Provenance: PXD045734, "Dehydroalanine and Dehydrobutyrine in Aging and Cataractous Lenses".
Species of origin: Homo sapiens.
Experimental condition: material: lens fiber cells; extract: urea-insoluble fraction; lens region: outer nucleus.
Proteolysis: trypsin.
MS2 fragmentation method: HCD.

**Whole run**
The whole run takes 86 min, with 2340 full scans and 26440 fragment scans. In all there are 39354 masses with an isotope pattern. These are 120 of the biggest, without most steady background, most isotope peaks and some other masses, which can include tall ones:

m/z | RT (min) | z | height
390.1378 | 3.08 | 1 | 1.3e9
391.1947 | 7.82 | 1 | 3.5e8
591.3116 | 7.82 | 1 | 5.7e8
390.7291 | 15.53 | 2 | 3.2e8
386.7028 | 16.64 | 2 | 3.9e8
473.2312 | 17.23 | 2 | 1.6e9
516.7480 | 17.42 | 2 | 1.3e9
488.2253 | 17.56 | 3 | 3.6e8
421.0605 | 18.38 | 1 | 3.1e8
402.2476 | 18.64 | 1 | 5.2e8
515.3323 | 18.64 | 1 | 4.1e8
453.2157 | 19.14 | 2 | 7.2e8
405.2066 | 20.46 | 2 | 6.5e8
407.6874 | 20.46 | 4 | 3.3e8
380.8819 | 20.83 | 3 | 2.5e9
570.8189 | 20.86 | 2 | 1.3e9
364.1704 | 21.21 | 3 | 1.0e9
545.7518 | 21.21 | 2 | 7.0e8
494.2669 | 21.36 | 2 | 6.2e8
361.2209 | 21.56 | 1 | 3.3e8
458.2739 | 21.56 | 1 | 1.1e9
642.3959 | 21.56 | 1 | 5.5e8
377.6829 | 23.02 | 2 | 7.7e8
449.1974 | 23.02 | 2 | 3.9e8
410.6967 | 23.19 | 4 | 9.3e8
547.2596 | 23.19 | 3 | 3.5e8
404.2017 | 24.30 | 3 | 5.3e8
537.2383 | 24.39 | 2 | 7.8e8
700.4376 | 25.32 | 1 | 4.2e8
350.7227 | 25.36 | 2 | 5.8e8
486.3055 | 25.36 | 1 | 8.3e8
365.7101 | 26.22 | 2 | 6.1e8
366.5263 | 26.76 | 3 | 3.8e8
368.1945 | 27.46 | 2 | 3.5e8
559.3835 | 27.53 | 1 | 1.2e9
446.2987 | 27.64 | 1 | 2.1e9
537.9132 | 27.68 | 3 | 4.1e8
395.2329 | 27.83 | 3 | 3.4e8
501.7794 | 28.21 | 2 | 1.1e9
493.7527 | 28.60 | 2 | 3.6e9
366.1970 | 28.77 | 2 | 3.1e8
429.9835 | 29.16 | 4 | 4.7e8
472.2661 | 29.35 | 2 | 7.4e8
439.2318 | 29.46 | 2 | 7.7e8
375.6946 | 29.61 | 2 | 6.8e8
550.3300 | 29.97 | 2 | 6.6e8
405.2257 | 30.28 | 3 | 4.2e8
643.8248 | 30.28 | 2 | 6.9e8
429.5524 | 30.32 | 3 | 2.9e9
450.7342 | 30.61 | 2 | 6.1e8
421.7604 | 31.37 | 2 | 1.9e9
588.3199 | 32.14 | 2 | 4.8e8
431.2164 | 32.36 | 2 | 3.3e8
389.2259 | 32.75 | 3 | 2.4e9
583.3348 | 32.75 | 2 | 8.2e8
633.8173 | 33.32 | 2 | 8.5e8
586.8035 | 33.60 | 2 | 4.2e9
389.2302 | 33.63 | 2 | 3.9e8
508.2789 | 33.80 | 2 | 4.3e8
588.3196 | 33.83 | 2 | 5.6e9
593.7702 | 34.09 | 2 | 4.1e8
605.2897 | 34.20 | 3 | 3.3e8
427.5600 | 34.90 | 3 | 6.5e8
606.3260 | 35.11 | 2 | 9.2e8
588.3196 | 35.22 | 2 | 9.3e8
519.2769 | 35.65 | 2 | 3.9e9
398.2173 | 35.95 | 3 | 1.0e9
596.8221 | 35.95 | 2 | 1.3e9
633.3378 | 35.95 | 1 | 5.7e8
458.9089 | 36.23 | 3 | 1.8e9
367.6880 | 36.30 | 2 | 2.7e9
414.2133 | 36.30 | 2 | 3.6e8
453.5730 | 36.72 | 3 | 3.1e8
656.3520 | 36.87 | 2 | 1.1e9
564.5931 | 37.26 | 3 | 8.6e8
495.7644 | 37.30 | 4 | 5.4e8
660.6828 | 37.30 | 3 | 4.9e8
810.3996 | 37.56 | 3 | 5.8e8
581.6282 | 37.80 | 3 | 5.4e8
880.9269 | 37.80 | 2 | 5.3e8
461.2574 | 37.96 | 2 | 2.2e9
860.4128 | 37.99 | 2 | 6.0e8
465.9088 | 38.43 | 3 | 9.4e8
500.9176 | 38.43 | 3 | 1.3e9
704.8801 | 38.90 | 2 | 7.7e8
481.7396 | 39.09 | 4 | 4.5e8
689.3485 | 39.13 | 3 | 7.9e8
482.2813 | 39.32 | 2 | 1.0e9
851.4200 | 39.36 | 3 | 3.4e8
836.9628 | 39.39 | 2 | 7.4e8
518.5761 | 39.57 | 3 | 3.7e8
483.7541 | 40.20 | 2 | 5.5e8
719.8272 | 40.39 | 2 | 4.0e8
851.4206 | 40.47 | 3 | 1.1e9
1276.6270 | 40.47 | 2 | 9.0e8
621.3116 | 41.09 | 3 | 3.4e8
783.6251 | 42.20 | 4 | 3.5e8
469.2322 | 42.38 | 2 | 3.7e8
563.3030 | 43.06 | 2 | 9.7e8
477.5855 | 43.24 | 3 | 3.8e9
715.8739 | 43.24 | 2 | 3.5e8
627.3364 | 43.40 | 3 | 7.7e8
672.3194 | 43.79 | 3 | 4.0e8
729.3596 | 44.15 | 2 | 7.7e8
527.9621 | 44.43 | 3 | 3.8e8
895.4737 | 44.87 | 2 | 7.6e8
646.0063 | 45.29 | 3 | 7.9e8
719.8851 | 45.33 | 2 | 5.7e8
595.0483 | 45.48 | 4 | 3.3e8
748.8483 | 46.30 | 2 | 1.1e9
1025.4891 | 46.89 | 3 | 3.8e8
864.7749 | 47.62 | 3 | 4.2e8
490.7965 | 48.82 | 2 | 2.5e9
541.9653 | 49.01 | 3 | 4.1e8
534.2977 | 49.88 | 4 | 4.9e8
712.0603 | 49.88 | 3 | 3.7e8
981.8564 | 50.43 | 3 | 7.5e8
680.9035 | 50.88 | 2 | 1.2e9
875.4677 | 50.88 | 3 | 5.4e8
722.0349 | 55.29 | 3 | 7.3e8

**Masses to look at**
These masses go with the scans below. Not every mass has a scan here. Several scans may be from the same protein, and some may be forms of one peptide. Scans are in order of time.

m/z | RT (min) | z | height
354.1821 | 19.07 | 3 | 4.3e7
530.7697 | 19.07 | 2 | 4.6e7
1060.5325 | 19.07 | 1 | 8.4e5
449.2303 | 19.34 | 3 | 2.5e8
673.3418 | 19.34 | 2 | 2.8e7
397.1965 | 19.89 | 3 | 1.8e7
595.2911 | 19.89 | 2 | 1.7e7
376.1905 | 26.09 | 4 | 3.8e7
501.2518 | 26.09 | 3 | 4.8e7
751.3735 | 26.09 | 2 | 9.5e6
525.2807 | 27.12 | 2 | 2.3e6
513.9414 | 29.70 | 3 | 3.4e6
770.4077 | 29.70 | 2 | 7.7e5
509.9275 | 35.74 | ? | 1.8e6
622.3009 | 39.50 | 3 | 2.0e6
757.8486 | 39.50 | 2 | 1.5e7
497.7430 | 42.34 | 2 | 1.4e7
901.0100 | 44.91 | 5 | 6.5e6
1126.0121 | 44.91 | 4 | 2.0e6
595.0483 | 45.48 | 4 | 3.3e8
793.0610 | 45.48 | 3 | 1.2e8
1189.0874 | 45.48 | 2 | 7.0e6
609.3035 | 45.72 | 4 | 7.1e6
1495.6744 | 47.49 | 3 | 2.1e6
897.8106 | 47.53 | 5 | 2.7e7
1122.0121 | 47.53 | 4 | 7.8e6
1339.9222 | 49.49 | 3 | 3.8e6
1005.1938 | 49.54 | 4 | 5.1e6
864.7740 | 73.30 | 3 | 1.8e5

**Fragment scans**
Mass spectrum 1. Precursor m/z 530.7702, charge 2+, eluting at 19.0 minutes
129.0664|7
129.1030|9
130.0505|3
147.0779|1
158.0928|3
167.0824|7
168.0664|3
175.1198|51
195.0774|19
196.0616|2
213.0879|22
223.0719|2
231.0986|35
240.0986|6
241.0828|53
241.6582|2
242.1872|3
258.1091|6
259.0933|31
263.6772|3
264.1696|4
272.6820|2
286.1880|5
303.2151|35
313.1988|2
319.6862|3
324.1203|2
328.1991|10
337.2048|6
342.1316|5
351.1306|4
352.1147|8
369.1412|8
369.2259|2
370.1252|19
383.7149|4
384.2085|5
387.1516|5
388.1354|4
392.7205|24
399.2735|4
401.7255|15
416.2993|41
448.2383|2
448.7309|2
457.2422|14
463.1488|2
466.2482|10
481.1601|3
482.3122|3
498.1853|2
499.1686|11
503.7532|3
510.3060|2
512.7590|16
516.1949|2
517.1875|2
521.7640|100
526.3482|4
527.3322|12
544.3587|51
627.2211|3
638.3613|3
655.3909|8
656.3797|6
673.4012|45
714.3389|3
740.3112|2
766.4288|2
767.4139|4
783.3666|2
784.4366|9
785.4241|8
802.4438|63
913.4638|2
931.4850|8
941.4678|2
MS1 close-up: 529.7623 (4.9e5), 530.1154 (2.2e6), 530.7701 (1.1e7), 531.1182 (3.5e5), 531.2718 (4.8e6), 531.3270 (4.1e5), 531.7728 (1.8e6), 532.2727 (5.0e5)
Potential peptides:
1. EEEEQLKR (confidence 0.99)
Marked peaks: y1-NH3+ (158.0928), y1+ (175.1198), a2+ (231.0986), EQ-H2O internal (240.0986), b2-H2O+ (241.0828), LK internal (242.1872), EQ internal (258.1091), b2+ (259.0933), y4-NH3++ (264.1696), y4++ (272.6820), y2-NH3+ (286.1880), y2+ (303.2151), y5-H2O++ (328.1991), y5++ (337.2048), EEQ-H2O internal (369.1412), b3-H2O+ (370.1252), EEQ internal (387.1516), b3+ (388.1354), y6-H2O++ (392.7205), y3-NH3+ (399.2735), y6++ (401.7255), y3+ (416.2993), y7-H2O++ (457.2422), y7++ (466.2482), b4-H2O+ (499.1686), EEEQ internal (516.1949), parent-H2O++ (521.7640), y4-H2O+ (526.3482), y4-NH3+ (527.3322), y4+ (544.3587), y5-H2O+ (655.3909), y5-NH3+ (656.3797), y5+ (673.4012), b6-H2O+ (740.3112), y6-H2O+ (784.4366), y6-NH3+ (785.4241), y6+ (802.4438), y7+ (931.4850)

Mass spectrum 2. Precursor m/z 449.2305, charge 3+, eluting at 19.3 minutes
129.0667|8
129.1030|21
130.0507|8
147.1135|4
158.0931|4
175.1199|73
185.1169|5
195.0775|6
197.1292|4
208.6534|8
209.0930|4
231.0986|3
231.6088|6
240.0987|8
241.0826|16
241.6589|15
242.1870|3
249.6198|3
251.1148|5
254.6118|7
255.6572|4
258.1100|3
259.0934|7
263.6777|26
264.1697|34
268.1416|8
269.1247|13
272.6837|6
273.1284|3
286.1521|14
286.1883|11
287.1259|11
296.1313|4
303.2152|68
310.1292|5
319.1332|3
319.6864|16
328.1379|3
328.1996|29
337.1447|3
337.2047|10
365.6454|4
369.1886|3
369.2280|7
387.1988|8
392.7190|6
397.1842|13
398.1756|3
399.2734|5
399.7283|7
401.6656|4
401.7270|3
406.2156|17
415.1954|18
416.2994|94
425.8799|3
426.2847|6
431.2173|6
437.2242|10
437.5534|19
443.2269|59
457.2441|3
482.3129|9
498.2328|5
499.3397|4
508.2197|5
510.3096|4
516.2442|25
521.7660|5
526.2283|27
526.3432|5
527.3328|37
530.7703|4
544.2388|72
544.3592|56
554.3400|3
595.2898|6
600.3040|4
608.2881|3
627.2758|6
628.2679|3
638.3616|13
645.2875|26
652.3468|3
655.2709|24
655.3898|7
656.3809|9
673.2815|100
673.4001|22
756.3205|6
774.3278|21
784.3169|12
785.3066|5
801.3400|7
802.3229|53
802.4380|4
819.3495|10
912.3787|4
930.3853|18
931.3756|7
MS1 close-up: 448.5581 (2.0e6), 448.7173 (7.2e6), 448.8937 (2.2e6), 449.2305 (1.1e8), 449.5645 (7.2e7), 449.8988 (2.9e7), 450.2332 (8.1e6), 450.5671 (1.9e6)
Relative to scan 1, this peptide measures about 285.14 Da heavier. Shared peaks include that scan's y2+, y3+, y4+, y4++, y5+, y5++, y6+ and y6++. Moved by the same mass: scan 1's b2+ to 544.2388 (b4+ here), b3+ to 673.2815 (b5+ here).
Potential peptides:
1. EREEEEQLKR (confidence 0.99)
Marked peaks: y1-NH3+ (158.0931), y1+ (175.1199), y3++ (208.6534), EE-CO internal (231.0986), EQ-H2O internal (240.0987), EE-H2O internal (241.0826), LK internal (242.1870), EQ internal (258.1100), EE internal (259.0934), y4-NH3++ (264.1697), b2-H2O+ (268.1416), b2-NH3+ (269.1247), y4++ (272.6837), b2+ (286.1521), y2-NH3+ (286.1883), y2+ (303.2152), b5-H2O++ (328.1379), y5-H2O++ (328.1996), b5++ (337.1447), y5++ (337.2047), a3+ (387.1988), y6-H2O++ (392.7190), b3-H2O+ (397.1842), y3-NH3+ (399.2734), b6++ (401.6656), y6++ (401.7270), y9+++ (406.2156), b3+ (415.1954), y3+ (416.2994), parent-H2O+++ (443.2269), y7-H2O++ (457.2441), a4+ (516.2442), y8-H2O++ (521.7660), b4-H2O+ (526.2283), y4-NH3+ (527.3328), y8++ (530.7703), b4+ (544.2388), y4+ (544.3592), y9-NH3++ (600.3040), a5+ (645.2875), b5-H2O+ (655.2709), y5-H2O+ (655.3898), y5-NH3+ (656.3809), b5+ (673.2815), y5+ (673.4001), a6+ (774.3278), b6-H2O+ (784.3169), b6+ (802.3229), y6+ (802.4380), b7-H2O+ (912.3787), b7+ (930.3853)

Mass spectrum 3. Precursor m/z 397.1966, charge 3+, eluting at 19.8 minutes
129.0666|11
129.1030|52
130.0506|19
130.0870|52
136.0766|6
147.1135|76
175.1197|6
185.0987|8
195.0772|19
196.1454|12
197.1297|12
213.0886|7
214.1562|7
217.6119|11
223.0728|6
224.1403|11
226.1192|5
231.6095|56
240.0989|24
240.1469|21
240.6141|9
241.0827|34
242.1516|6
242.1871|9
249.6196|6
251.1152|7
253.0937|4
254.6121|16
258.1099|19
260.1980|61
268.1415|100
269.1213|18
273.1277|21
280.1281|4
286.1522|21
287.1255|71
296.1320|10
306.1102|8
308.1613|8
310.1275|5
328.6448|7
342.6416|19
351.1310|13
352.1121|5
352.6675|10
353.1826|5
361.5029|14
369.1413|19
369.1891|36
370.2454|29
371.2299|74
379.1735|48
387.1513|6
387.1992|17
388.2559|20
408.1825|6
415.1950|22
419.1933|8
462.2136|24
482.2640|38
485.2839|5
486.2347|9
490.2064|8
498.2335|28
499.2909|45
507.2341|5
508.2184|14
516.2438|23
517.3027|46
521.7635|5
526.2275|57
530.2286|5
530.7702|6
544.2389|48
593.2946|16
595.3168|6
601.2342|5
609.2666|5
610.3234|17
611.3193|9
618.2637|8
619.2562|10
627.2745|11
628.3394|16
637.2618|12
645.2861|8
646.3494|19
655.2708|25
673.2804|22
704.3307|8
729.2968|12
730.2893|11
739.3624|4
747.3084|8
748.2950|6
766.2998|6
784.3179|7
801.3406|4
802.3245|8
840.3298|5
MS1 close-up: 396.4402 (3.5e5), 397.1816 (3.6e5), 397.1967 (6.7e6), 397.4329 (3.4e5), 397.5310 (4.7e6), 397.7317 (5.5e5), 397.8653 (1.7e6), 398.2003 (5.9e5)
Compared with scan 2, this peptide measures about 156.10 Da lighter. Shared peaks include scan 2's b2+, b3+, b4+, b5+ and b6+. Shifted by that mass: scan 2's y2+ to 147.1135 (y1+ here), y3+ to 260.1980 (y2+ here), y4+ to 388.2559 (y3+ here), y5+ to 517.3027 (y4+ here), y6+ to 646.3494 (y5+ here).
Potential peptides:
1. EREEEEQLK (confidence 0.99)
Marked peaks: y1-H2O+ (129.1030), y1-NH3+ (130.0870), y1+ (147.1135), QL-CO internal (214.1562), EQ-H2O internal (240.0989), QL internal (242.1516), y2-H2O+ (242.1871), EQ internal (258.1099), y2+ (260.1980), b2-H2O+ (268.1415), b2+ (286.1522), EEQ-H2O internal (369.1413), y3-H2O+ (370.2454), y3-NH3+ (371.2299), EEQ internal (387.1513), a3+ (387.1992), y3+ (388.2559), b3+ (415.1950), y4-H2O+ (499.2909), a4+ (516.2438), y4+ (517.3027), y8-H2O++ (521.7635), b4-H2O+ (526.2275), y8++ (530.7702), b4+ (544.2389), a5+ (645.2861), y5+ (646.3494), b5-H2O+ (655.2708), b5+ (673.2804), b6-H2O+ (784.3179), b6+ (802.3245)

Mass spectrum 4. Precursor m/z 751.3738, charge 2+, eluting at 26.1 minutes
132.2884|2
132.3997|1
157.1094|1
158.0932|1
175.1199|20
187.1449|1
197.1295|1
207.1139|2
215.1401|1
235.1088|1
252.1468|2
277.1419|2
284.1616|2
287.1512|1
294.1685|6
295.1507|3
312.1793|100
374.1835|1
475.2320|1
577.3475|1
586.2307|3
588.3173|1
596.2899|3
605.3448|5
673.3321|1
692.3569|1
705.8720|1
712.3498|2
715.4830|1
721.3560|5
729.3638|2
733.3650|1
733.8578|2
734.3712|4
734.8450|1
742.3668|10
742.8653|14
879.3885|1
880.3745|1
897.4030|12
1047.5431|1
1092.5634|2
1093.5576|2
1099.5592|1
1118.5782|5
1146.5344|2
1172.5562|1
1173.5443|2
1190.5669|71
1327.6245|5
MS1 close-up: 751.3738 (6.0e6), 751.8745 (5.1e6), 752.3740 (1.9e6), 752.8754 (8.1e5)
Potential peptides:
1. LTSFRPAAC(+57.02)AN(+0.98)HR (confidence 0.85)
Marked peaks: y1-H2O+ (157.1094), y1-NH3+ (158.0932), y1+ (175.1199), a2+ (187.1449), b2-H2O+ (197.1295), SF-CO internal (207.1139), b2+ (215.1401), SF internal (235.1088), b3-H2O+ (284.1616), y2-H2O+ (294.1685), y2-NH3+ (295.1507), y2+ (312.1793), a5+ (577.3475), PAAC(+57.02)AN(+0.98) internal (586.2307), b5-NH3+ (588.3173), b5+ (605.3448), parent-H2O++ (742.3668), parent-NH3++ (742.8653), y8-NH3+ (880.3745), y8+ (897.4030), b11-H2O+ (1172.5562), b11-NH3+ (1173.5443), b11+ (1190.5669), b12+ (1327.6245)

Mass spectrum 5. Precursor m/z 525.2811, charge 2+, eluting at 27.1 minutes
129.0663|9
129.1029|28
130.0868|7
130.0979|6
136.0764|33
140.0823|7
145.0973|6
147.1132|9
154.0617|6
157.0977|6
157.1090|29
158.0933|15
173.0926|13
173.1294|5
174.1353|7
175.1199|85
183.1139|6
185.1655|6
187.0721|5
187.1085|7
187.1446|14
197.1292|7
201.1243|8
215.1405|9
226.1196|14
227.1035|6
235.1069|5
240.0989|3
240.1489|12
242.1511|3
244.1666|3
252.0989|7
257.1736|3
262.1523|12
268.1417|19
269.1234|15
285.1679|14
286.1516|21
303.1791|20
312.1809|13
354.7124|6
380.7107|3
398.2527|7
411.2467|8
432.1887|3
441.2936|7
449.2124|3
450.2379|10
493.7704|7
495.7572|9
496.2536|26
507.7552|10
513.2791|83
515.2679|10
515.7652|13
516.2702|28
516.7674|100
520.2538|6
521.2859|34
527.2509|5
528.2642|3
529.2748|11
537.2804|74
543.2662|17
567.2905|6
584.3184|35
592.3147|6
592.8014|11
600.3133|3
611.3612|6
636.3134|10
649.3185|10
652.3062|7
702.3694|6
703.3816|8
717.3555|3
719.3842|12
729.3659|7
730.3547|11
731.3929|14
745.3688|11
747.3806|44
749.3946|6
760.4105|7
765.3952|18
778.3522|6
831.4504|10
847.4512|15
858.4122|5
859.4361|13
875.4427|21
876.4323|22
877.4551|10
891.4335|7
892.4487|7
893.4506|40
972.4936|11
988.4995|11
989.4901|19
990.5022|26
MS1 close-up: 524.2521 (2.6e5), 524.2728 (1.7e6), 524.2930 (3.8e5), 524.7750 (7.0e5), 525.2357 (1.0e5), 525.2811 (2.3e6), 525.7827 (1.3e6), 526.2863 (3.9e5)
Potential peptides:
1. RDLQAYAGR (confidence 0.75)
Marked peaks: AG internal (129.0663), immonium Y (136.0764), y1-H2O+ (157.1090), y1-NH3+ (158.0933), y1+ (175.1199), AY internal (235.1069), LQ internal (242.1511), y3-H2O+ (285.1679), y3-NH3+ (286.1516), y3+ (303.1791), y4-NH3+ (449.2124), b4-NH3+ (496.2536), b4+ (513.2791), parent-H2O++ (516.2702), parent-NH3++ (516.7674), y5-NH3+ (520.2538), y5+ (537.2804), b5-NH3+ (567.2905), b5+ (584.3184), a6+ (719.3842), b6-H2O+ (729.3659), b6-NH3+ (730.3547), b6+ (747.3806), a8+ (847.4512), b8-NH3+ (858.4122), b8+ (875.4427), y8-NH3+ (876.4323), y8+ (893.4506)

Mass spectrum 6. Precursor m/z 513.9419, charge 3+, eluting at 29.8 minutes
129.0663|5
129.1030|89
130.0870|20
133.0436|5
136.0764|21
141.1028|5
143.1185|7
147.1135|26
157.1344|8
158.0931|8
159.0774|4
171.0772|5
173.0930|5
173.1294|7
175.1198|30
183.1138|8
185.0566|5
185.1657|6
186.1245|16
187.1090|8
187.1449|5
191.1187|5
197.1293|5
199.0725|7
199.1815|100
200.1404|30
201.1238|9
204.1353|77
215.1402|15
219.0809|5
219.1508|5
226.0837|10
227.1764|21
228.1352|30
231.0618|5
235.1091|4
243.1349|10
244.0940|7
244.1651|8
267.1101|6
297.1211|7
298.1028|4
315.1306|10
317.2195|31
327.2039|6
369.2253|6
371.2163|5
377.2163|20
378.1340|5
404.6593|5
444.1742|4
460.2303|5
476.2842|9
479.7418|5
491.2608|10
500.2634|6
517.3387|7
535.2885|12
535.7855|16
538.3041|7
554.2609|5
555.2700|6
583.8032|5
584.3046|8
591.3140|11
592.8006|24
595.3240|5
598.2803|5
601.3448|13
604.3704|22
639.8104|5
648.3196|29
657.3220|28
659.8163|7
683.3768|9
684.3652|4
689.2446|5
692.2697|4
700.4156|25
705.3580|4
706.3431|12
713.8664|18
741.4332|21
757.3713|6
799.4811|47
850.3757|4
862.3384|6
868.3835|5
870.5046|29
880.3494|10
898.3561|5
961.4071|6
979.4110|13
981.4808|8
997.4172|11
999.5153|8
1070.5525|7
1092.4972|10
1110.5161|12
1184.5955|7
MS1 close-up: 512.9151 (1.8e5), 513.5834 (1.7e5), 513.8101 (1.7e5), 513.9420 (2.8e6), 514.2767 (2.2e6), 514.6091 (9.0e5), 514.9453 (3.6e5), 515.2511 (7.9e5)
Potential peptides:
1. LLENAQ(+0.98)EHSTVIGK (confidence 0.95)
Marked peaks: y1-H2O+ (129.1030), y1-NH3+ (130.0870), y1+ (147.1135), y2-H2O+ (186.1245), y2-NH3+ (187.1090), a2+ (199.1815), y2+ (204.1353), b2+ (227.1764), ENA-H2O internal (297.1211), ENA internal (315.1306), y3+ (317.2195), y7++ (371.2163), ENAQ(+0.98) internal (444.1742), y9-H2O++ (491.2608), y9++ (500.2634), y5+ (517.3387), y10++ (535.7855), y11++ (592.8006), y6+ (604.3704), y12-H2O++ (648.3196), y12++ (657.3220), y13-NH3++ (705.3580), y13++ (713.8664), y7+ (741.4332), y9+ (999.5153), y10+ (1070.5525), y11+ (1184.5955)

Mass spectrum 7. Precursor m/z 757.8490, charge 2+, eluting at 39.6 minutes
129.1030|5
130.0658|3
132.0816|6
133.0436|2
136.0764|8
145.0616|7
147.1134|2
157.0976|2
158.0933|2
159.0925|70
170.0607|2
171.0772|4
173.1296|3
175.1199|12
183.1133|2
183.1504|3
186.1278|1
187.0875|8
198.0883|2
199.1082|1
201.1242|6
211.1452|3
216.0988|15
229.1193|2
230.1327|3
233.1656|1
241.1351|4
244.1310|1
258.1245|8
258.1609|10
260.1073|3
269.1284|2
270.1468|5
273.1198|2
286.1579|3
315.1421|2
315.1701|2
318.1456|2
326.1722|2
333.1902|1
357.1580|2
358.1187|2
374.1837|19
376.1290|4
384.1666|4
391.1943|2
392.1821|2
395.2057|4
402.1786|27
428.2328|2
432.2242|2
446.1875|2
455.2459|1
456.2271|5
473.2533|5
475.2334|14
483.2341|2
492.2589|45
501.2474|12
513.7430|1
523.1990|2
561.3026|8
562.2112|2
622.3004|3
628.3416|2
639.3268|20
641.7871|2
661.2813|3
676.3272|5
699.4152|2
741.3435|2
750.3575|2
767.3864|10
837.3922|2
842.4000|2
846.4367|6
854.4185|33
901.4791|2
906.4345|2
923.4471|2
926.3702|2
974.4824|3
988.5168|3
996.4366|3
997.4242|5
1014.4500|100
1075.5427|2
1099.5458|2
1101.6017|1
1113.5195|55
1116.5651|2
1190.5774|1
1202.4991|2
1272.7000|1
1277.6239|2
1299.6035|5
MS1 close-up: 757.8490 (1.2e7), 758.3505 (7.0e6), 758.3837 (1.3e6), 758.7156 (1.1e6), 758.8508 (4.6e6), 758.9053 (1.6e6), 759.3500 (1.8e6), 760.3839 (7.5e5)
Potential peptides:
1. SGAWVC(+57.02)SQFPGYR (confidence 0.99)
Marked peaks: immonium C(cam) (133.0436), immonium Y (136.0764), b2+ (145.0616), y1-NH3+ (158.0933), immonium W (159.0925), y1+ (175.1199), b3-H2O+ (198.0883), b3+ (216.0988), AW internal (258.1245), WV-CO internal (258.1609), VC(+57.02) internal (260.1073), WV internal (286.1579), PGY internal (318.1456), C(+57.02)SQ-H2O internal (358.1187), a4+ (374.1837), C(+57.02)SQ internal (376.1290), b4-H2O+ (384.1666), y3+ (395.2057), b4+ (402.1786), WVC(+57.02) internal (446.1875), a5+ (473.2533), y4-NH3+ (475.2334), b5-H2O+ (483.2341), y4+ (492.2589), b5+ (501.2474), C(+57.02)SQF internal (523.1990), y5-NH3+ (622.3004), y5+ (639.3268), y10-NH3++ (641.7871), b6+ (661.2813), y6-NH3+ (750.3575), y6+ (767.3864), y7-NH3+ (837.3922), y7+ (854.4185), y8-H2O+ (996.4366), y8-NH3+ (997.4242), y8+ (1014.4500), y9+ (1113.5195), y10+ (1299.6035)

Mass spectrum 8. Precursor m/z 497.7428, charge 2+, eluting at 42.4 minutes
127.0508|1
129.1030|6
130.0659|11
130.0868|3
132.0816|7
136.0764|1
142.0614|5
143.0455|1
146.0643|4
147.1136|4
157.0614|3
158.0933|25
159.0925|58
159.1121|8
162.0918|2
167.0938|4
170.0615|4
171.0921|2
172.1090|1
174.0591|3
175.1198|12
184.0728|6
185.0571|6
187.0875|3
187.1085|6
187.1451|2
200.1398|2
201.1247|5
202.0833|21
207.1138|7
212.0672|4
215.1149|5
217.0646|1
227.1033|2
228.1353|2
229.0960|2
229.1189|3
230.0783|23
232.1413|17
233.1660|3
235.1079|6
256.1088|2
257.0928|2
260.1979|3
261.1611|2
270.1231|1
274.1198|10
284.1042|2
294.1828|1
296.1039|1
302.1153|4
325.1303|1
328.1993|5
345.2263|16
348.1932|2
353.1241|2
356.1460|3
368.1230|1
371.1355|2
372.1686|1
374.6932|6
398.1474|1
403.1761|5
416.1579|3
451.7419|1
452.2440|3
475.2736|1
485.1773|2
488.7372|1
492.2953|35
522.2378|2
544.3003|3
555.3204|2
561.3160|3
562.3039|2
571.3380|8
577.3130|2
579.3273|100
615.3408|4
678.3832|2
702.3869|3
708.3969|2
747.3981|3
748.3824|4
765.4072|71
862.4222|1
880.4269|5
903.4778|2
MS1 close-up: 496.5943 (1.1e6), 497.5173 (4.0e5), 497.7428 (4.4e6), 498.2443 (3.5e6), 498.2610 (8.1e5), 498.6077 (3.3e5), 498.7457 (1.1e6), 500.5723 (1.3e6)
Potential peptides:
1. (+57.02)-GDWSFLGR (confidence 0.85)
Marked peaks: y1-NH3+ (158.0933), immonium W (159.0925), y1+ (175.1198), a2+ (202.0833), SF-CO internal (207.1138), b2-H2O+ (212.0672), y2-NH3+ (215.1149), b2+ (230.0783), y2+ (232.1413), FL-CO internal (233.1660), SF internal (235.1079), WS-H2O internal (256.1088), FL internal (261.1611), WS internal (274.1198), DW internal (302.1153), y3-NH3+ (328.1993), y3+ (345.2263), SFL internal (348.1932), y6-NH3++ (374.6932), b3-H2O+ (398.1474), b3+ (416.1579), y4-NH3+ (475.2736), b4-H2O+ (485.1773), parent-H2O++ (488.7372), y4+ (492.2953), y5-H2O+ (561.3160), y5-NH3+ (562.3039), y5+ (579.3273), y6-H2O+ (747.3981), y6-NH3+ (748.3824), y6+ (765.4072), y7-H2O+ (862.4222), y7+ (880.4269)

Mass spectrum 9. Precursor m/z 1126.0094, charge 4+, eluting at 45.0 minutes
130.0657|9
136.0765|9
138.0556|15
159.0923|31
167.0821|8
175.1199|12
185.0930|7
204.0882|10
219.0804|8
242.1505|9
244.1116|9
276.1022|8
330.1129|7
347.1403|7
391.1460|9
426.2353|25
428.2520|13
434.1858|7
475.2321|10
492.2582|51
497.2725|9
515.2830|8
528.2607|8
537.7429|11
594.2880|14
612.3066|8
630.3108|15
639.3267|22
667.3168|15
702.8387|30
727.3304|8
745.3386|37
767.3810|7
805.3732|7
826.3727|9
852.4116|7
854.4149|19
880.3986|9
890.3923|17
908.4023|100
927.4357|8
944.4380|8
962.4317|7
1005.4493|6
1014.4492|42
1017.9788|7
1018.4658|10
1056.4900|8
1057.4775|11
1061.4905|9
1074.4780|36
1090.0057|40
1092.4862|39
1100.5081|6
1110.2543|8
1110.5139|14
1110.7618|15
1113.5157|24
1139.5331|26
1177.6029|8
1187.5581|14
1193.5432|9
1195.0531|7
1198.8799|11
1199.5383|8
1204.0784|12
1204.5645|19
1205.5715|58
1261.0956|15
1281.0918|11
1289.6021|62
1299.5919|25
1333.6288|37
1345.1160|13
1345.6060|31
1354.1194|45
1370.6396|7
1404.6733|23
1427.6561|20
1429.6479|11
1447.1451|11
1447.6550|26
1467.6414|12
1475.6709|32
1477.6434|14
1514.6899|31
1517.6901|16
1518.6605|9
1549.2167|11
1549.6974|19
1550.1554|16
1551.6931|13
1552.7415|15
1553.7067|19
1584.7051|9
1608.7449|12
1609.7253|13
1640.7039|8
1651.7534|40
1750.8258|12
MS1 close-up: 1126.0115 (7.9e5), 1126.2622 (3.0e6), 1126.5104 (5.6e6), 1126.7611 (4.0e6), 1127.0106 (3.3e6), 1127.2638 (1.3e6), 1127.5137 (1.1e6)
Against scan 7, this peptide measures about 2986.33 Da heavier. The peaks in common include that scan's y1+, y4+, y5+, y6+, y7+, y8+, y9+ and y10+.
Potential peptides:
1. KGELSDDYPSLQAM(+15.99)GWEGNEVGSFHVHSGAWVC(+57.02)SQFPGYR (confidence 0.99)
Marked peaks: immonium Y (136.0765), immonium W (159.0923), PS-H2O internal (167.0821), y1+ (175.1199), PS internal (185.0930), AM(+15.99) internal (219.0804), LQ internal (242.1505), AM(+15.99)G internal (276.1022), QAM(+15.99) internal (347.1403), M(+15.99)GW internal (391.1460), PSLQ internal (426.2353), b4+ (428.2520), y4-NH3+ (475.2321), y4+ (492.2582), b5-H2O+ (497.2725), b5+ (515.2830), b10-H2O++ (537.7429), b11-H2O++ (594.2880), b6-H2O+ (612.3066), b6+ (630.3108), y5+ (639.3267), b12++ (667.3168), b13++ (702.8387), b7-H2O+ (727.3304), b7+ (745.3386), y6+ (767.3810), y14++ (826.3727), y7+ (854.4149), b8-H2O+ (890.3923), b8+ (908.4023), y16++ (944.4380), b17++ (962.4317), b9+ (1005.4493), y8+ (1014.4492), y17++ (1017.9788), y18++ (1061.4905), b10-H2O+ (1074.4780), y19++ (1090.0057), b10+ (1092.4862), y9+ (1113.5157), y20++ (1139.5331), b11-H2O+ (1187.5581), y21-H2O++ (1195.0531), y21++ (1204.0784), b11+ (1205.5715), y22++ (1261.0956), y23-NH3++ (1281.0918), y23++ (1289.6021), y10+ (1299.5919), b12+ (1333.6288), y24-H2O++ (1345.1160), y24-NH3++ (1345.6060), y24++ (1354.1194), y11+ (1370.6396), b13+ (1404.6733), y12+ (1427.6561), y25++ (1447.1451), y25++ iso1 (1447.6550), y26++ (1475.6709), y13+ (1514.6899), b14+ (1551.6931), y28++ (1584.7051), b15+ (1608.7449), y14+ (1651.7534), y15+ (1750.8258)

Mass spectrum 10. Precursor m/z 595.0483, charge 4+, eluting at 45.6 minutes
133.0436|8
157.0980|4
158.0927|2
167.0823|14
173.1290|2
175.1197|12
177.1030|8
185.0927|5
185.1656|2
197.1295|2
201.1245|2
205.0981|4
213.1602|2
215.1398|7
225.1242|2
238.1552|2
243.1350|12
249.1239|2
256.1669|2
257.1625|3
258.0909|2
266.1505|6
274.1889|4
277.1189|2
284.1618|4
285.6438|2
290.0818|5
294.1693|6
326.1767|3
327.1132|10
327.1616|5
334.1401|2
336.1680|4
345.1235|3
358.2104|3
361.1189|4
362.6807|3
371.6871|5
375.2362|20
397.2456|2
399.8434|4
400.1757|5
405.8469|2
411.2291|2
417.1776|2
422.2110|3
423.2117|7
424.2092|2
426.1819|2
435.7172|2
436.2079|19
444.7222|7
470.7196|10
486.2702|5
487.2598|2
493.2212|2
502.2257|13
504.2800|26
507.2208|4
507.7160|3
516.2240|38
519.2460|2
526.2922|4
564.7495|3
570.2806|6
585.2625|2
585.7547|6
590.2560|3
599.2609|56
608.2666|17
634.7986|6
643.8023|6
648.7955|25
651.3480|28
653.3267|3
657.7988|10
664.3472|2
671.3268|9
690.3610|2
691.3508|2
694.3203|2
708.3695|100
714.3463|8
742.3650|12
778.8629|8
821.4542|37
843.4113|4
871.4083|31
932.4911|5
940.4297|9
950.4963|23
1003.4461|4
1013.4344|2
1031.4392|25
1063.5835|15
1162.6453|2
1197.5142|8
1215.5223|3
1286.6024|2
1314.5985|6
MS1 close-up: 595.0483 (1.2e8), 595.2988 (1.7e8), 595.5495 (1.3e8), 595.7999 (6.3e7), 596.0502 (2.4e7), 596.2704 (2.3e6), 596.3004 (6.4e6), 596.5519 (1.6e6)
Potential peptides:
1. RHEFTAEC(+57.02)PSVLELGFETVR (confidence 0.99)
Marked peaks: immonium C(cam) (133.0436), PS-CO internal (157.0980), y1-NH3+ (158.0927), PS-H2O internal (167.0823), TV-CO internal (173.1290), y1+ (175.1197), GF-CO internal (177.1030), PS internal (185.0927), VL-CO internal (185.1656), TV internal (201.1245), GF internal (205.0981), VL internal (213.1602), LE-CO internal (215.1398), LE-H2O internal (225.1242), LE internal (243.1350), FT internal (249.1239), y2-NH3+ (257.1625), C(+57.02)P internal (258.0909), PSV-H2O internal (266.1505), y2+ (274.1889), EF internal (277.1189), PSV internal (284.1618), b4++ (285.6438), EC(+57.02) internal (290.0818), b2+ (294.1693), y5++ (326.1767), C(+57.02)PS-H2O internal (327.1132), b5-H2O++ (327.1616), GFE internal (334.1401), b5++ (336.1680), C(+57.02)PS internal (345.1235), y3-NH3+ (358.2104), AEC(+57.02) internal (361.1189), b6-H2O++ (362.6807), b6++ (371.6871), y3+ (375.2362), PSVL internal (397.2456), b10+++ (405.8469), y7++ (411.2291), b3+ (423.2117), b7++ (436.2079), y4-H2O+ (486.2702), y4+ (504.2800), b8-H2O++ (507.2208), b8++ (516.2240), PSVLE internal (526.2922), b9++ (564.7495), b4+ (570.2806), b10-H2O++ (599.2609), b10++ (608.2666), b11-H2O++ (648.7955), y5+ (651.3480), b11++ (657.7988), b5+ (671.3268), y6-H2O+ (690.3610), y6+ (708.3695), b12++ (714.3463), b6+ (742.3650), b13++ (778.8629), y7+ (821.4542), a7+ (843.4113), b7+ (871.4083), y8-H2O+ (932.4911), y8+ (950.4963), a8+ (1003.4461), b8-H2O+ (1013.4344), b8+ (1031.4392), y9+ (1063.5835), y10+ (1162.6453), b10-H2O+ (1197.5142), b10+ (1215.5223), a11+ (1286.6024), b11+ (1314.5985)

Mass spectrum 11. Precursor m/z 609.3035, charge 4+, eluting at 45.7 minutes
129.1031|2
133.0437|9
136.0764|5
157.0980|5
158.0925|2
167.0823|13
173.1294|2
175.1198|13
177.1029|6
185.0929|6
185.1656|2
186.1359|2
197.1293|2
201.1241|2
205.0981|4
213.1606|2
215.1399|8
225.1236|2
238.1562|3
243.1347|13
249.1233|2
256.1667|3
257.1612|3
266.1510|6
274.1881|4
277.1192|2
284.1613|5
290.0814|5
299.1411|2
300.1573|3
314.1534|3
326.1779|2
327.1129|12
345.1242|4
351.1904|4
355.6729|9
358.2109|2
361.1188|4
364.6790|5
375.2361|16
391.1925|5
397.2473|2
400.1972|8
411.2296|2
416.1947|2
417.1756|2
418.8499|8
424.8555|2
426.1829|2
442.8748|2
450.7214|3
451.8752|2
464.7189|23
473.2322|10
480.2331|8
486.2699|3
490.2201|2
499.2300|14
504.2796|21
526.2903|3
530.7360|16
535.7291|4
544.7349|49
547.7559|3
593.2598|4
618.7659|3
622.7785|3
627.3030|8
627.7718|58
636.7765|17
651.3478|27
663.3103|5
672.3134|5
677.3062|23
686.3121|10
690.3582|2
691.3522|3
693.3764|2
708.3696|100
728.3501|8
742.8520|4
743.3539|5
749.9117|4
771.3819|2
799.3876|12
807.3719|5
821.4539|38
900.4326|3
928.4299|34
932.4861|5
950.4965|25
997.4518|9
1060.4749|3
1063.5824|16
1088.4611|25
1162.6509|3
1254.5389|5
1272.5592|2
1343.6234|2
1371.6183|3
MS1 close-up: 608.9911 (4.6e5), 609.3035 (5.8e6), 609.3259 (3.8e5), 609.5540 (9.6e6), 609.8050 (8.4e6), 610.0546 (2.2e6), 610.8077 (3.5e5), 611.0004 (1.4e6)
Potential peptides:
1. RH(+57.02)EFTAEC(+57.02)PSVLELGFETVR (confidence 0.35)
2. (+57.02)-RHEFTAEC(+57.02)PSVLELGFETVR (confidence 0.35)
Marked peaks (best match): immonium C(cam) (133.0437), PS-CO internal (157.0980), y1-NH3+ (158.0925), PS-H2O internal (167.0823), TV-CO internal (173.1294), y1+ (175.1198), GF-CO internal (177.1029), PS internal (185.0929), VL-CO internal (185.1656), TV internal (201.1241), GF internal (205.0981), VL internal (213.1606), LE-CO internal (215.1399), LE-H2O internal (225.1236), LE internal (243.1347), FT internal (249.1233), y2-NH3+ (257.1612), PSV-H2O internal (266.1510), y2+ (274.1881), EF internal (277.1192), PSV internal (284.1613), EC(+57.02) internal (290.0814), ELG internal (300.1573), b4++ (314.1534), y5++ (326.1779), C(+57.02)PS-H2O internal (327.1129), C(+57.02)PS internal (345.1242), b2+ (351.1904), b5-H2O++ (355.6729), y3-NH3+ (358.2109), AEC(+57.02) internal (361.1188), b5++ (364.6790), y3+ (375.2361), b6-H2O++ (391.1925), PSVL internal (397.2473), b6++ (400.1972), y7++ (411.2296), b10+++ (424.8555), b7++ (464.7189), b3+ (480.2331), y4-H2O+ (486.2699), y4+ (504.2796), PSVLE internal (526.2903), b8-H2O++ (535.7291), b8++ (544.7349), b9++ (593.2598), b4+ (627.3030), b10-H2O++ (627.7718), b10++ (636.7765), y5+ (651.3478), b11-H2O++ (677.3062), b11++ (686.3121), y6-H2O+ (690.3582), y6+ (708.3696), b5+ (728.3501), b12++ (742.8520), b12++ iso1 (743.3539), b6+ (799.3876), b13++ (807.3719), y7+ (821.4539), a7+ (900.4326), b7+ (928.4299), y8-H2O+ (932.4861), y8+ (950.4965), y9+ (1063.5824), b8+ (1088.4611), y10+ (1162.6509), b10-H2O+ (1254.5389), a11+ (1343.6234), b11+ (1371.6183)

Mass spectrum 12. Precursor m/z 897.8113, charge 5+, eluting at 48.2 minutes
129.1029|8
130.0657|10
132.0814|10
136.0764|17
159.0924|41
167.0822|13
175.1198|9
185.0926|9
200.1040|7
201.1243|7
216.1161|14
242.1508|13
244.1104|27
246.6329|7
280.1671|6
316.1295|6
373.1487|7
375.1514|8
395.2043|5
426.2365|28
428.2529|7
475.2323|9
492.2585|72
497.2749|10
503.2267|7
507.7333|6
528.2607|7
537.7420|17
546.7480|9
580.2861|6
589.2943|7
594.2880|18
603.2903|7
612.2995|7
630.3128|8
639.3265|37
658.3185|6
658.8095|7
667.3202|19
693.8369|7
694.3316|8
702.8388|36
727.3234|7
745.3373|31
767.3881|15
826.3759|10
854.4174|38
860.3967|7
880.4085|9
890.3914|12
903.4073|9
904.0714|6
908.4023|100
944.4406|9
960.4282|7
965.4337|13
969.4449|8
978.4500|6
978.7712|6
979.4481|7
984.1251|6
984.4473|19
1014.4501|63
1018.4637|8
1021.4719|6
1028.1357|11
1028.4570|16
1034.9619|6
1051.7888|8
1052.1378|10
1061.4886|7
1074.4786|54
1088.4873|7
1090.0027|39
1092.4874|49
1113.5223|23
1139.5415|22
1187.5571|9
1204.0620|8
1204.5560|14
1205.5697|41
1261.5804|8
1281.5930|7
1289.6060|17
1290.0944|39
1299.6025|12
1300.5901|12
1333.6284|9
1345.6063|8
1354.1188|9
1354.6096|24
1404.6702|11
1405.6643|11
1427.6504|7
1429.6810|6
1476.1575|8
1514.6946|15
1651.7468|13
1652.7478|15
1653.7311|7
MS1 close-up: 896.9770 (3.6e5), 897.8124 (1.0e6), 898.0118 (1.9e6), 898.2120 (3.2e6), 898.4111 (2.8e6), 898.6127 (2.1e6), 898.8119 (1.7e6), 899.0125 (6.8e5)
Compared with scan 9, this peptide measures about 15.99 Da lighter. Shared peaks include scan 9's y14++, y16++, y18++, y19++, y20++, y21++, y23++ and y24++.
Potential peptides:
1. KGELSDDYPSLQAMGWEGNEVGSFHVHSGAWVC(+57.02)SQFPGYR (confidence 0.99)
Marked peaks: immonium Y (136.0764), immonium W (159.0924), PS-H2O internal (167.0822), y1+ (175.1198), PS internal (185.0926), QA internal (200.1040), LS internal (201.1243), GW-CO internal (216.1161), LQ internal (242.1508), GW internal (244.1104), y4++ (246.6329), WE internal (316.1295), MGW internal (375.1514), y3+ (395.2043), PSLQ internal (426.2365), b4+ (428.2529), y4-NH3+ (475.2323), y4+ (492.2585), b5-H2O+ (497.2749), b9++ (503.2267), y8++ (507.7333), b10-H2O++ (537.7420), b10++ (546.7480), b11-H2O++ (594.2880), b11++ (603.2903), b6-H2O+ (612.2995), b6+ (630.3128), y5+ (639.3265), b12-H2O++ (658.3185), b12-NH3++ (658.8095), b12++ (667.3202), b13-H2O++ (693.8369), b13-NH3++ (694.3316), b13++ (702.8388), b7-H2O+ (727.3234), b7+ (745.3373), y6+ (767.3881), y14++ (826.3759), y7+ (854.4174), a8+ (880.4085), b8-H2O+ (890.3914), b8+ (908.4023), y16++ (944.4406), y26+++ (984.1251), y8+ (1014.4501), y18++ (1061.4886), b10-H2O+ (1074.4786), y19++ (1090.0027), b10+ (1092.4874), y9+ (1113.5223), y20++ (1139.5415), b11-H2O+ (1187.5571), y21++ (1204.0620), y21++ iso1 (1204.5560), b11+ (1205.5697), y10-H2O+ (1281.5930), y23++ (1289.6060), y10+ (1299.6025), b12+ (1333.6284), y24-NH3++ (1345.6063), y24++ (1354.1188), y24++ iso1 (1354.6096), b13+ (1404.6702), b13+ iso1 (1405.6643), y12+ (1427.6504), y13+ (1514.6946), y14+ (1651.7468), y14+ iso1 (1652.7478)

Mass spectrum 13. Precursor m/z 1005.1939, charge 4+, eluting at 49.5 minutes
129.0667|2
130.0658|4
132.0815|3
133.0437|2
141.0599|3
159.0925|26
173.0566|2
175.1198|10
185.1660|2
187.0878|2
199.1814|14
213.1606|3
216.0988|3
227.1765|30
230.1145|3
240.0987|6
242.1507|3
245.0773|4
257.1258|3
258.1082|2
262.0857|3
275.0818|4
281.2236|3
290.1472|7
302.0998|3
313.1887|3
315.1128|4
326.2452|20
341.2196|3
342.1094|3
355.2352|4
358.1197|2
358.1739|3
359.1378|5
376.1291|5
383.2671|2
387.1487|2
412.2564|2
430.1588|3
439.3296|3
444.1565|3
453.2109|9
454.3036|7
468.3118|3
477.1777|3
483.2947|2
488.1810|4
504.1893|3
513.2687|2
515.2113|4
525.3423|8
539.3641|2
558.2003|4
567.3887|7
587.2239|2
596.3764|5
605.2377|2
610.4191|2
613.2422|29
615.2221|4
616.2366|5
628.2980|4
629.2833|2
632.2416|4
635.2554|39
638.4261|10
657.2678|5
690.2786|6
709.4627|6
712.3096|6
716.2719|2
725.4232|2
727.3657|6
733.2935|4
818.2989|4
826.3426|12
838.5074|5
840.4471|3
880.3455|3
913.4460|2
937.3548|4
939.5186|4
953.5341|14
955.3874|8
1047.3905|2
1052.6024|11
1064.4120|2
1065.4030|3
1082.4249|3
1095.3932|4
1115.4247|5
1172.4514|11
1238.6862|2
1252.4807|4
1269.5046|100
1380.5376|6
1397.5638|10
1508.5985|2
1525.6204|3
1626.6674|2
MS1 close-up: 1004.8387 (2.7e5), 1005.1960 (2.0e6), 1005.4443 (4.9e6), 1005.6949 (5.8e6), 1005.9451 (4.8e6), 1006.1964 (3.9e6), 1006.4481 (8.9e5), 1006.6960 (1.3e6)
Potential peptides:
1. ILVLGAAAEDVWGDEQSDFTC(+57.02)NTQQPGC(+57.02)ENVC(+57.02)YDR (confidence 0.99)
Marked peaks: GA internal (129.0667), immonium C(cam) (133.0437), immonium W (159.0925), GD internal (173.0566), y1+ (175.1198), LV-CO internal (185.1660), a2+ (199.1814), LV internal (213.1606), QS internal (216.0988), b2+ (227.1765), TQ internal (230.1145), EQ-H2O internal (240.0987), LGA internal (242.1507), ED internal (245.0773), QQ internal (257.1258), EQ internal (258.1082), TC(+57.02) internal (262.0857), C(+57.02)N internal (275.0818), y2+ (290.1472), GDE internal (302.0998), LGAA internal (313.1887), PGC(+57.02) internal (315.1128), b3+ (326.2452), VLGA internal (341.2196), TC(+57.02)N-H2O internal (358.1197), TQQ internal (358.1739), WGD internal (359.1378), TC(+57.02)N internal (376.1291), LVLG internal (383.2671), GDEQ internal (430.1588), b4+ (439.3296), PGC(+57.02)E internal (444.1565), y3+ (453.2109), TC(+57.02)NT internal (477.1777), WGDE internal (488.1810), C(+57.02)NTQ internal (504.1893), PGC(+57.02)EN internal (558.2003), b6+ (567.3887), y4+ (613.2422), y10++ (635.2554), b7+ (638.4261), PGC(+57.02)ENV internal (657.2678), y11-H2O++ (690.2786), b8+ (709.4627), y5+ (712.3096), b9+ (838.5074), b10+ (953.5341), b11+ (1052.6024), y8+ (1115.4247), y9+ (1172.4514), b12+ (1238.6862), y10-NH3+ (1252.4807), y10+ (1269.5046), y11-NH3+ (1380.5376), y11+ (1397.5638), y12-NH3+ (1508.5985), y12+ (1525.6204), y13+ (1626.6674)

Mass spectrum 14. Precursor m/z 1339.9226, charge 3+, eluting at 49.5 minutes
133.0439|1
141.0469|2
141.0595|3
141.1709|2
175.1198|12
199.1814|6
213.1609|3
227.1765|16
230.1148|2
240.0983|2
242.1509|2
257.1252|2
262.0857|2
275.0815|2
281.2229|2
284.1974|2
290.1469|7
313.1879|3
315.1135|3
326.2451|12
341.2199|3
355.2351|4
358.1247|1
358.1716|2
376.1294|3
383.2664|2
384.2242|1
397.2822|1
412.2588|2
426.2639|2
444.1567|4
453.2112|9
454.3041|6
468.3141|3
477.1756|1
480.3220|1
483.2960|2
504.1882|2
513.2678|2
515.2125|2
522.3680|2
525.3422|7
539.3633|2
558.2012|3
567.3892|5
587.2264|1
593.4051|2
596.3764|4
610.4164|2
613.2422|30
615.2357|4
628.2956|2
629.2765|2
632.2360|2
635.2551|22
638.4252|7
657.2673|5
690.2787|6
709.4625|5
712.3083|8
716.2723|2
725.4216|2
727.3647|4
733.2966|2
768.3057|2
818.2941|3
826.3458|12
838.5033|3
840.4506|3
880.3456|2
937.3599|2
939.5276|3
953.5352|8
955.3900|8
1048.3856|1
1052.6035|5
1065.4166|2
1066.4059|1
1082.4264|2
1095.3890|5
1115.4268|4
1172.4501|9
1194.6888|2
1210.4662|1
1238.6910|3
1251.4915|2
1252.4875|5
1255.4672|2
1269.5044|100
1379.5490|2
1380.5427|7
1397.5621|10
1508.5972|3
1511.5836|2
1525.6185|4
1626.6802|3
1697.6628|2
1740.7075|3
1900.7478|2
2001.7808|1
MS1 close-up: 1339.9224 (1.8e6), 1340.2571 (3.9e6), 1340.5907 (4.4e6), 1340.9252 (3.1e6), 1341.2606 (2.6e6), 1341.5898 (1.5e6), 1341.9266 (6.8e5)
Same neutral mass as scan 13, in a different charge state and at about the same time. Recurring here: scan 13's y5+, y8+, y9+, y10+, y10++, y11+, y12+ and y13+.
Potential peptides:
1. ILVLGAAAEDVWGDEQSDFTC(+57.02)NTQQPGC(+57.02)ENVC(+57.02)YDR (confidence 0.99)
Marked peaks: immonium C(cam) (133.0439), y1+ (175.1198), a2+ (199.1814), LV internal (213.1609), b2+ (227.1765), TQ internal (230.1148), LGA internal (242.1509), QQ internal (257.1252), TC(+57.02) internal (262.0857), C(+57.02)N internal (275.0815), y2+ (290.1469), LGAA internal (313.1879), PGC(+57.02) internal (315.1135), b3+ (326.2451), VLGA internal (341.2199), TQQ internal (358.1716), TC(+57.02)N internal (376.1294), LVLG internal (383.2664), PGC(+57.02)E internal (444.1567), y3+ (453.2112), TC(+57.02)NT internal (477.1756), C(+57.02)NTQ internal (504.1882), PGC(+57.02)EN internal (558.2012), b6+ (567.3892), y4+ (613.2422), y10++ (635.2551), b7+ (638.4252), PGC(+57.02)ENV internal (657.2673), y11-H2O++ (690.2787), b8+ (709.4625), y5+ (712.3083), b9+ (838.5033), b10+ (953.5352), y7+ (955.3900), b11+ (1052.6035), y8+ (1115.4268), y9+ (1172.4501), b12+ (1238.6910), y10-H2O+ (1251.4915), y10-NH3+ (1252.4875), y10+ (1269.5044), y11-H2O+ (1379.5490), y11-NH3+ (1380.5427), y11+ (1397.5621), y12-NH3+ (1508.5972), y12+ (1525.6185), y13+ (1626.6802), y14+ (1740.7075), y15+ (1900.7478), y16+ (2001.7808)

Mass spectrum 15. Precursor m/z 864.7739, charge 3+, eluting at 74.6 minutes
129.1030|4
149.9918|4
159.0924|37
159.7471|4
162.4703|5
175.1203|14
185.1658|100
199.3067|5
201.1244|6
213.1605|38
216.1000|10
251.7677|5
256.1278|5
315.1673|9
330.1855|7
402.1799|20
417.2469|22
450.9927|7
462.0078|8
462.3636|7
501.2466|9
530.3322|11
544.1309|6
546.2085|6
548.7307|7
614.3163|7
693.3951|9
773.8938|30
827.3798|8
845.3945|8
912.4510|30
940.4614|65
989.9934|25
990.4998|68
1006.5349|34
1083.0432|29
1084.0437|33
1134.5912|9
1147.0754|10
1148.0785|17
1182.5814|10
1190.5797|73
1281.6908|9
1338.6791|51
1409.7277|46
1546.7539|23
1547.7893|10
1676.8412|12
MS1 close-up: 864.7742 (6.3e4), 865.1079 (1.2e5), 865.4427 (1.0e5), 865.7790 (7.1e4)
Potential peptides:
1. VLSGAWVGFEHAGFQGQQYILER (confidence 0.99)
Marked peaks: immonium W (159.0924), y1+ (175.1203), a2+ (185.1658), LS internal (201.1244), b2+ (213.1605), SGA internal (216.1000), SGAW internal (402.1799), y3+ (417.2469), y4+ (530.3322), y5+ (693.3951), y13++ (773.8938), y16++ (940.4614), y17++ (989.9934), y8+ (1006.5349), y18++ (1083.0432), y9+ (1134.5912), y20++ (1147.0754), y21++ (1190.5797), y11+ (1338.6791), y12+ (1409.7277)

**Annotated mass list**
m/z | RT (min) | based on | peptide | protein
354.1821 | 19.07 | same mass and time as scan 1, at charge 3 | EEEEQLKR | GJA3
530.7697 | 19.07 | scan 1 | EEEEQLKR | GJA3
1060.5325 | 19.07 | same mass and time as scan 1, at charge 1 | EEEEQLKR | GJA3
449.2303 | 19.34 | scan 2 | EREEEEQLKR | GJA3
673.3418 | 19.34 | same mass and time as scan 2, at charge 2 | EREEEEQLKR | GJA3
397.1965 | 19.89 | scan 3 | EREEEEQLK | GJA3
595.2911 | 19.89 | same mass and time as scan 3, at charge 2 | EREEEEQLK | GJA3
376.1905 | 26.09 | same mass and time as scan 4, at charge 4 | LTSFRPAAC(+57.02)AN(+0.98)HR | CRYBA4
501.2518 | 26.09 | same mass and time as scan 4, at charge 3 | LTSFRPAAC(+57.02)AN(+0.98)HR | CRYBA4
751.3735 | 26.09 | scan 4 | LTSFRPAAC(+57.02)AN(+0.98)HR | CRYBA4
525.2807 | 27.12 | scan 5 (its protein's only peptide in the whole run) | RDLQAYAGR (uncertain) | SZT2, if the peptide is right (rests on one peptide)
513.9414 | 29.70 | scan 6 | LLENAQ(+0.98)EHSTVIGK | GJA3
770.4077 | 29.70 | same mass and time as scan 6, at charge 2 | LLENAQ(+0.98)EHSTVIGK | GJA3
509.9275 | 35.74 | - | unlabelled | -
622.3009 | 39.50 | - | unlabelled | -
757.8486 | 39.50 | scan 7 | SGAWVC(+57.02)SQFPGYR | CRYBA4
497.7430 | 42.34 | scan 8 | (+57.02)-GDWSFLGR | GJA3
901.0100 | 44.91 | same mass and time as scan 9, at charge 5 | KGELSDDYPSLQAM(+15.99)GWEGNEVGSFHVHSGAWVC(+57.02)SQFPGYR | CRYBA4
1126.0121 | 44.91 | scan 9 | KGELSDDYPSLQAM(+15.99)GWEGNEVGSFHVHSGAWVC(+57.02)SQFPGYR | CRYBA4
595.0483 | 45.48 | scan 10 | RHEFTAEC(+57.02)PSVLELGFETVR | CRYBA4
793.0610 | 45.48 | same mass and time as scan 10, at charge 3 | RHEFTAEC(+57.02)PSVLELGFETVR | CRYBA4
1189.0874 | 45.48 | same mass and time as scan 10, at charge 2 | RHEFTAEC(+57.02)PSVLELGFETVR | CRYBA4
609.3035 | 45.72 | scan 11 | RH(+57.02)EFTAEC(+57.02)PSVLELGFETVR (only a guess) | CRYBA4, if the peptide is right
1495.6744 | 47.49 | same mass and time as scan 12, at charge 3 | KGELSDDYPSLQAMGWEGNEVGSFHVHSGAWVC(+57.02)SQFPGYR | CRYBA4
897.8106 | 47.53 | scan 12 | KGELSDDYPSLQAMGWEGNEVGSFHVHSGAWVC(+57.02)SQFPGYR | CRYBA4
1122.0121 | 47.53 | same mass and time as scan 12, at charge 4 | KGELSDDYPSLQAMGWEGNEVGSFHVHSGAWVC(+57.02)SQFPGYR | CRYBA4
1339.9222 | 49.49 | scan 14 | ILVLGAAAEDVWGDEQSDFTC(+57.02)NTQQPGC(+57.02)ENVC(+57.02)YDR | GJA3
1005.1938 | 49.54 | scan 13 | ILVLGAAAEDVWGDEQSDFTC(+57.02)NTQQPGC(+57.02)ENVC(+57.02)YDR | GJA3
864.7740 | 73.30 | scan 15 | VLSGAWVGFEHAGFQGQQYILER | CRYBA4

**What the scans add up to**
- Scans 1, 2, 3, 6, 8, 13 and 14: 6 peptides of Gap junction alpha-3 protein (GJA3, Q9Y6H8). These scans cover residues 2-23, 34-68 and 108-117 of its 435 residues.
- Scans 4, 7, 9, 10, 12 and 15: 5 peptides of Beta-crystallin A4 (CRYBA4, P53673). These scans cover residues 26-45, 49-71, 91-103 and 119-158 of its 196 residues. Scan 11 may belong here too.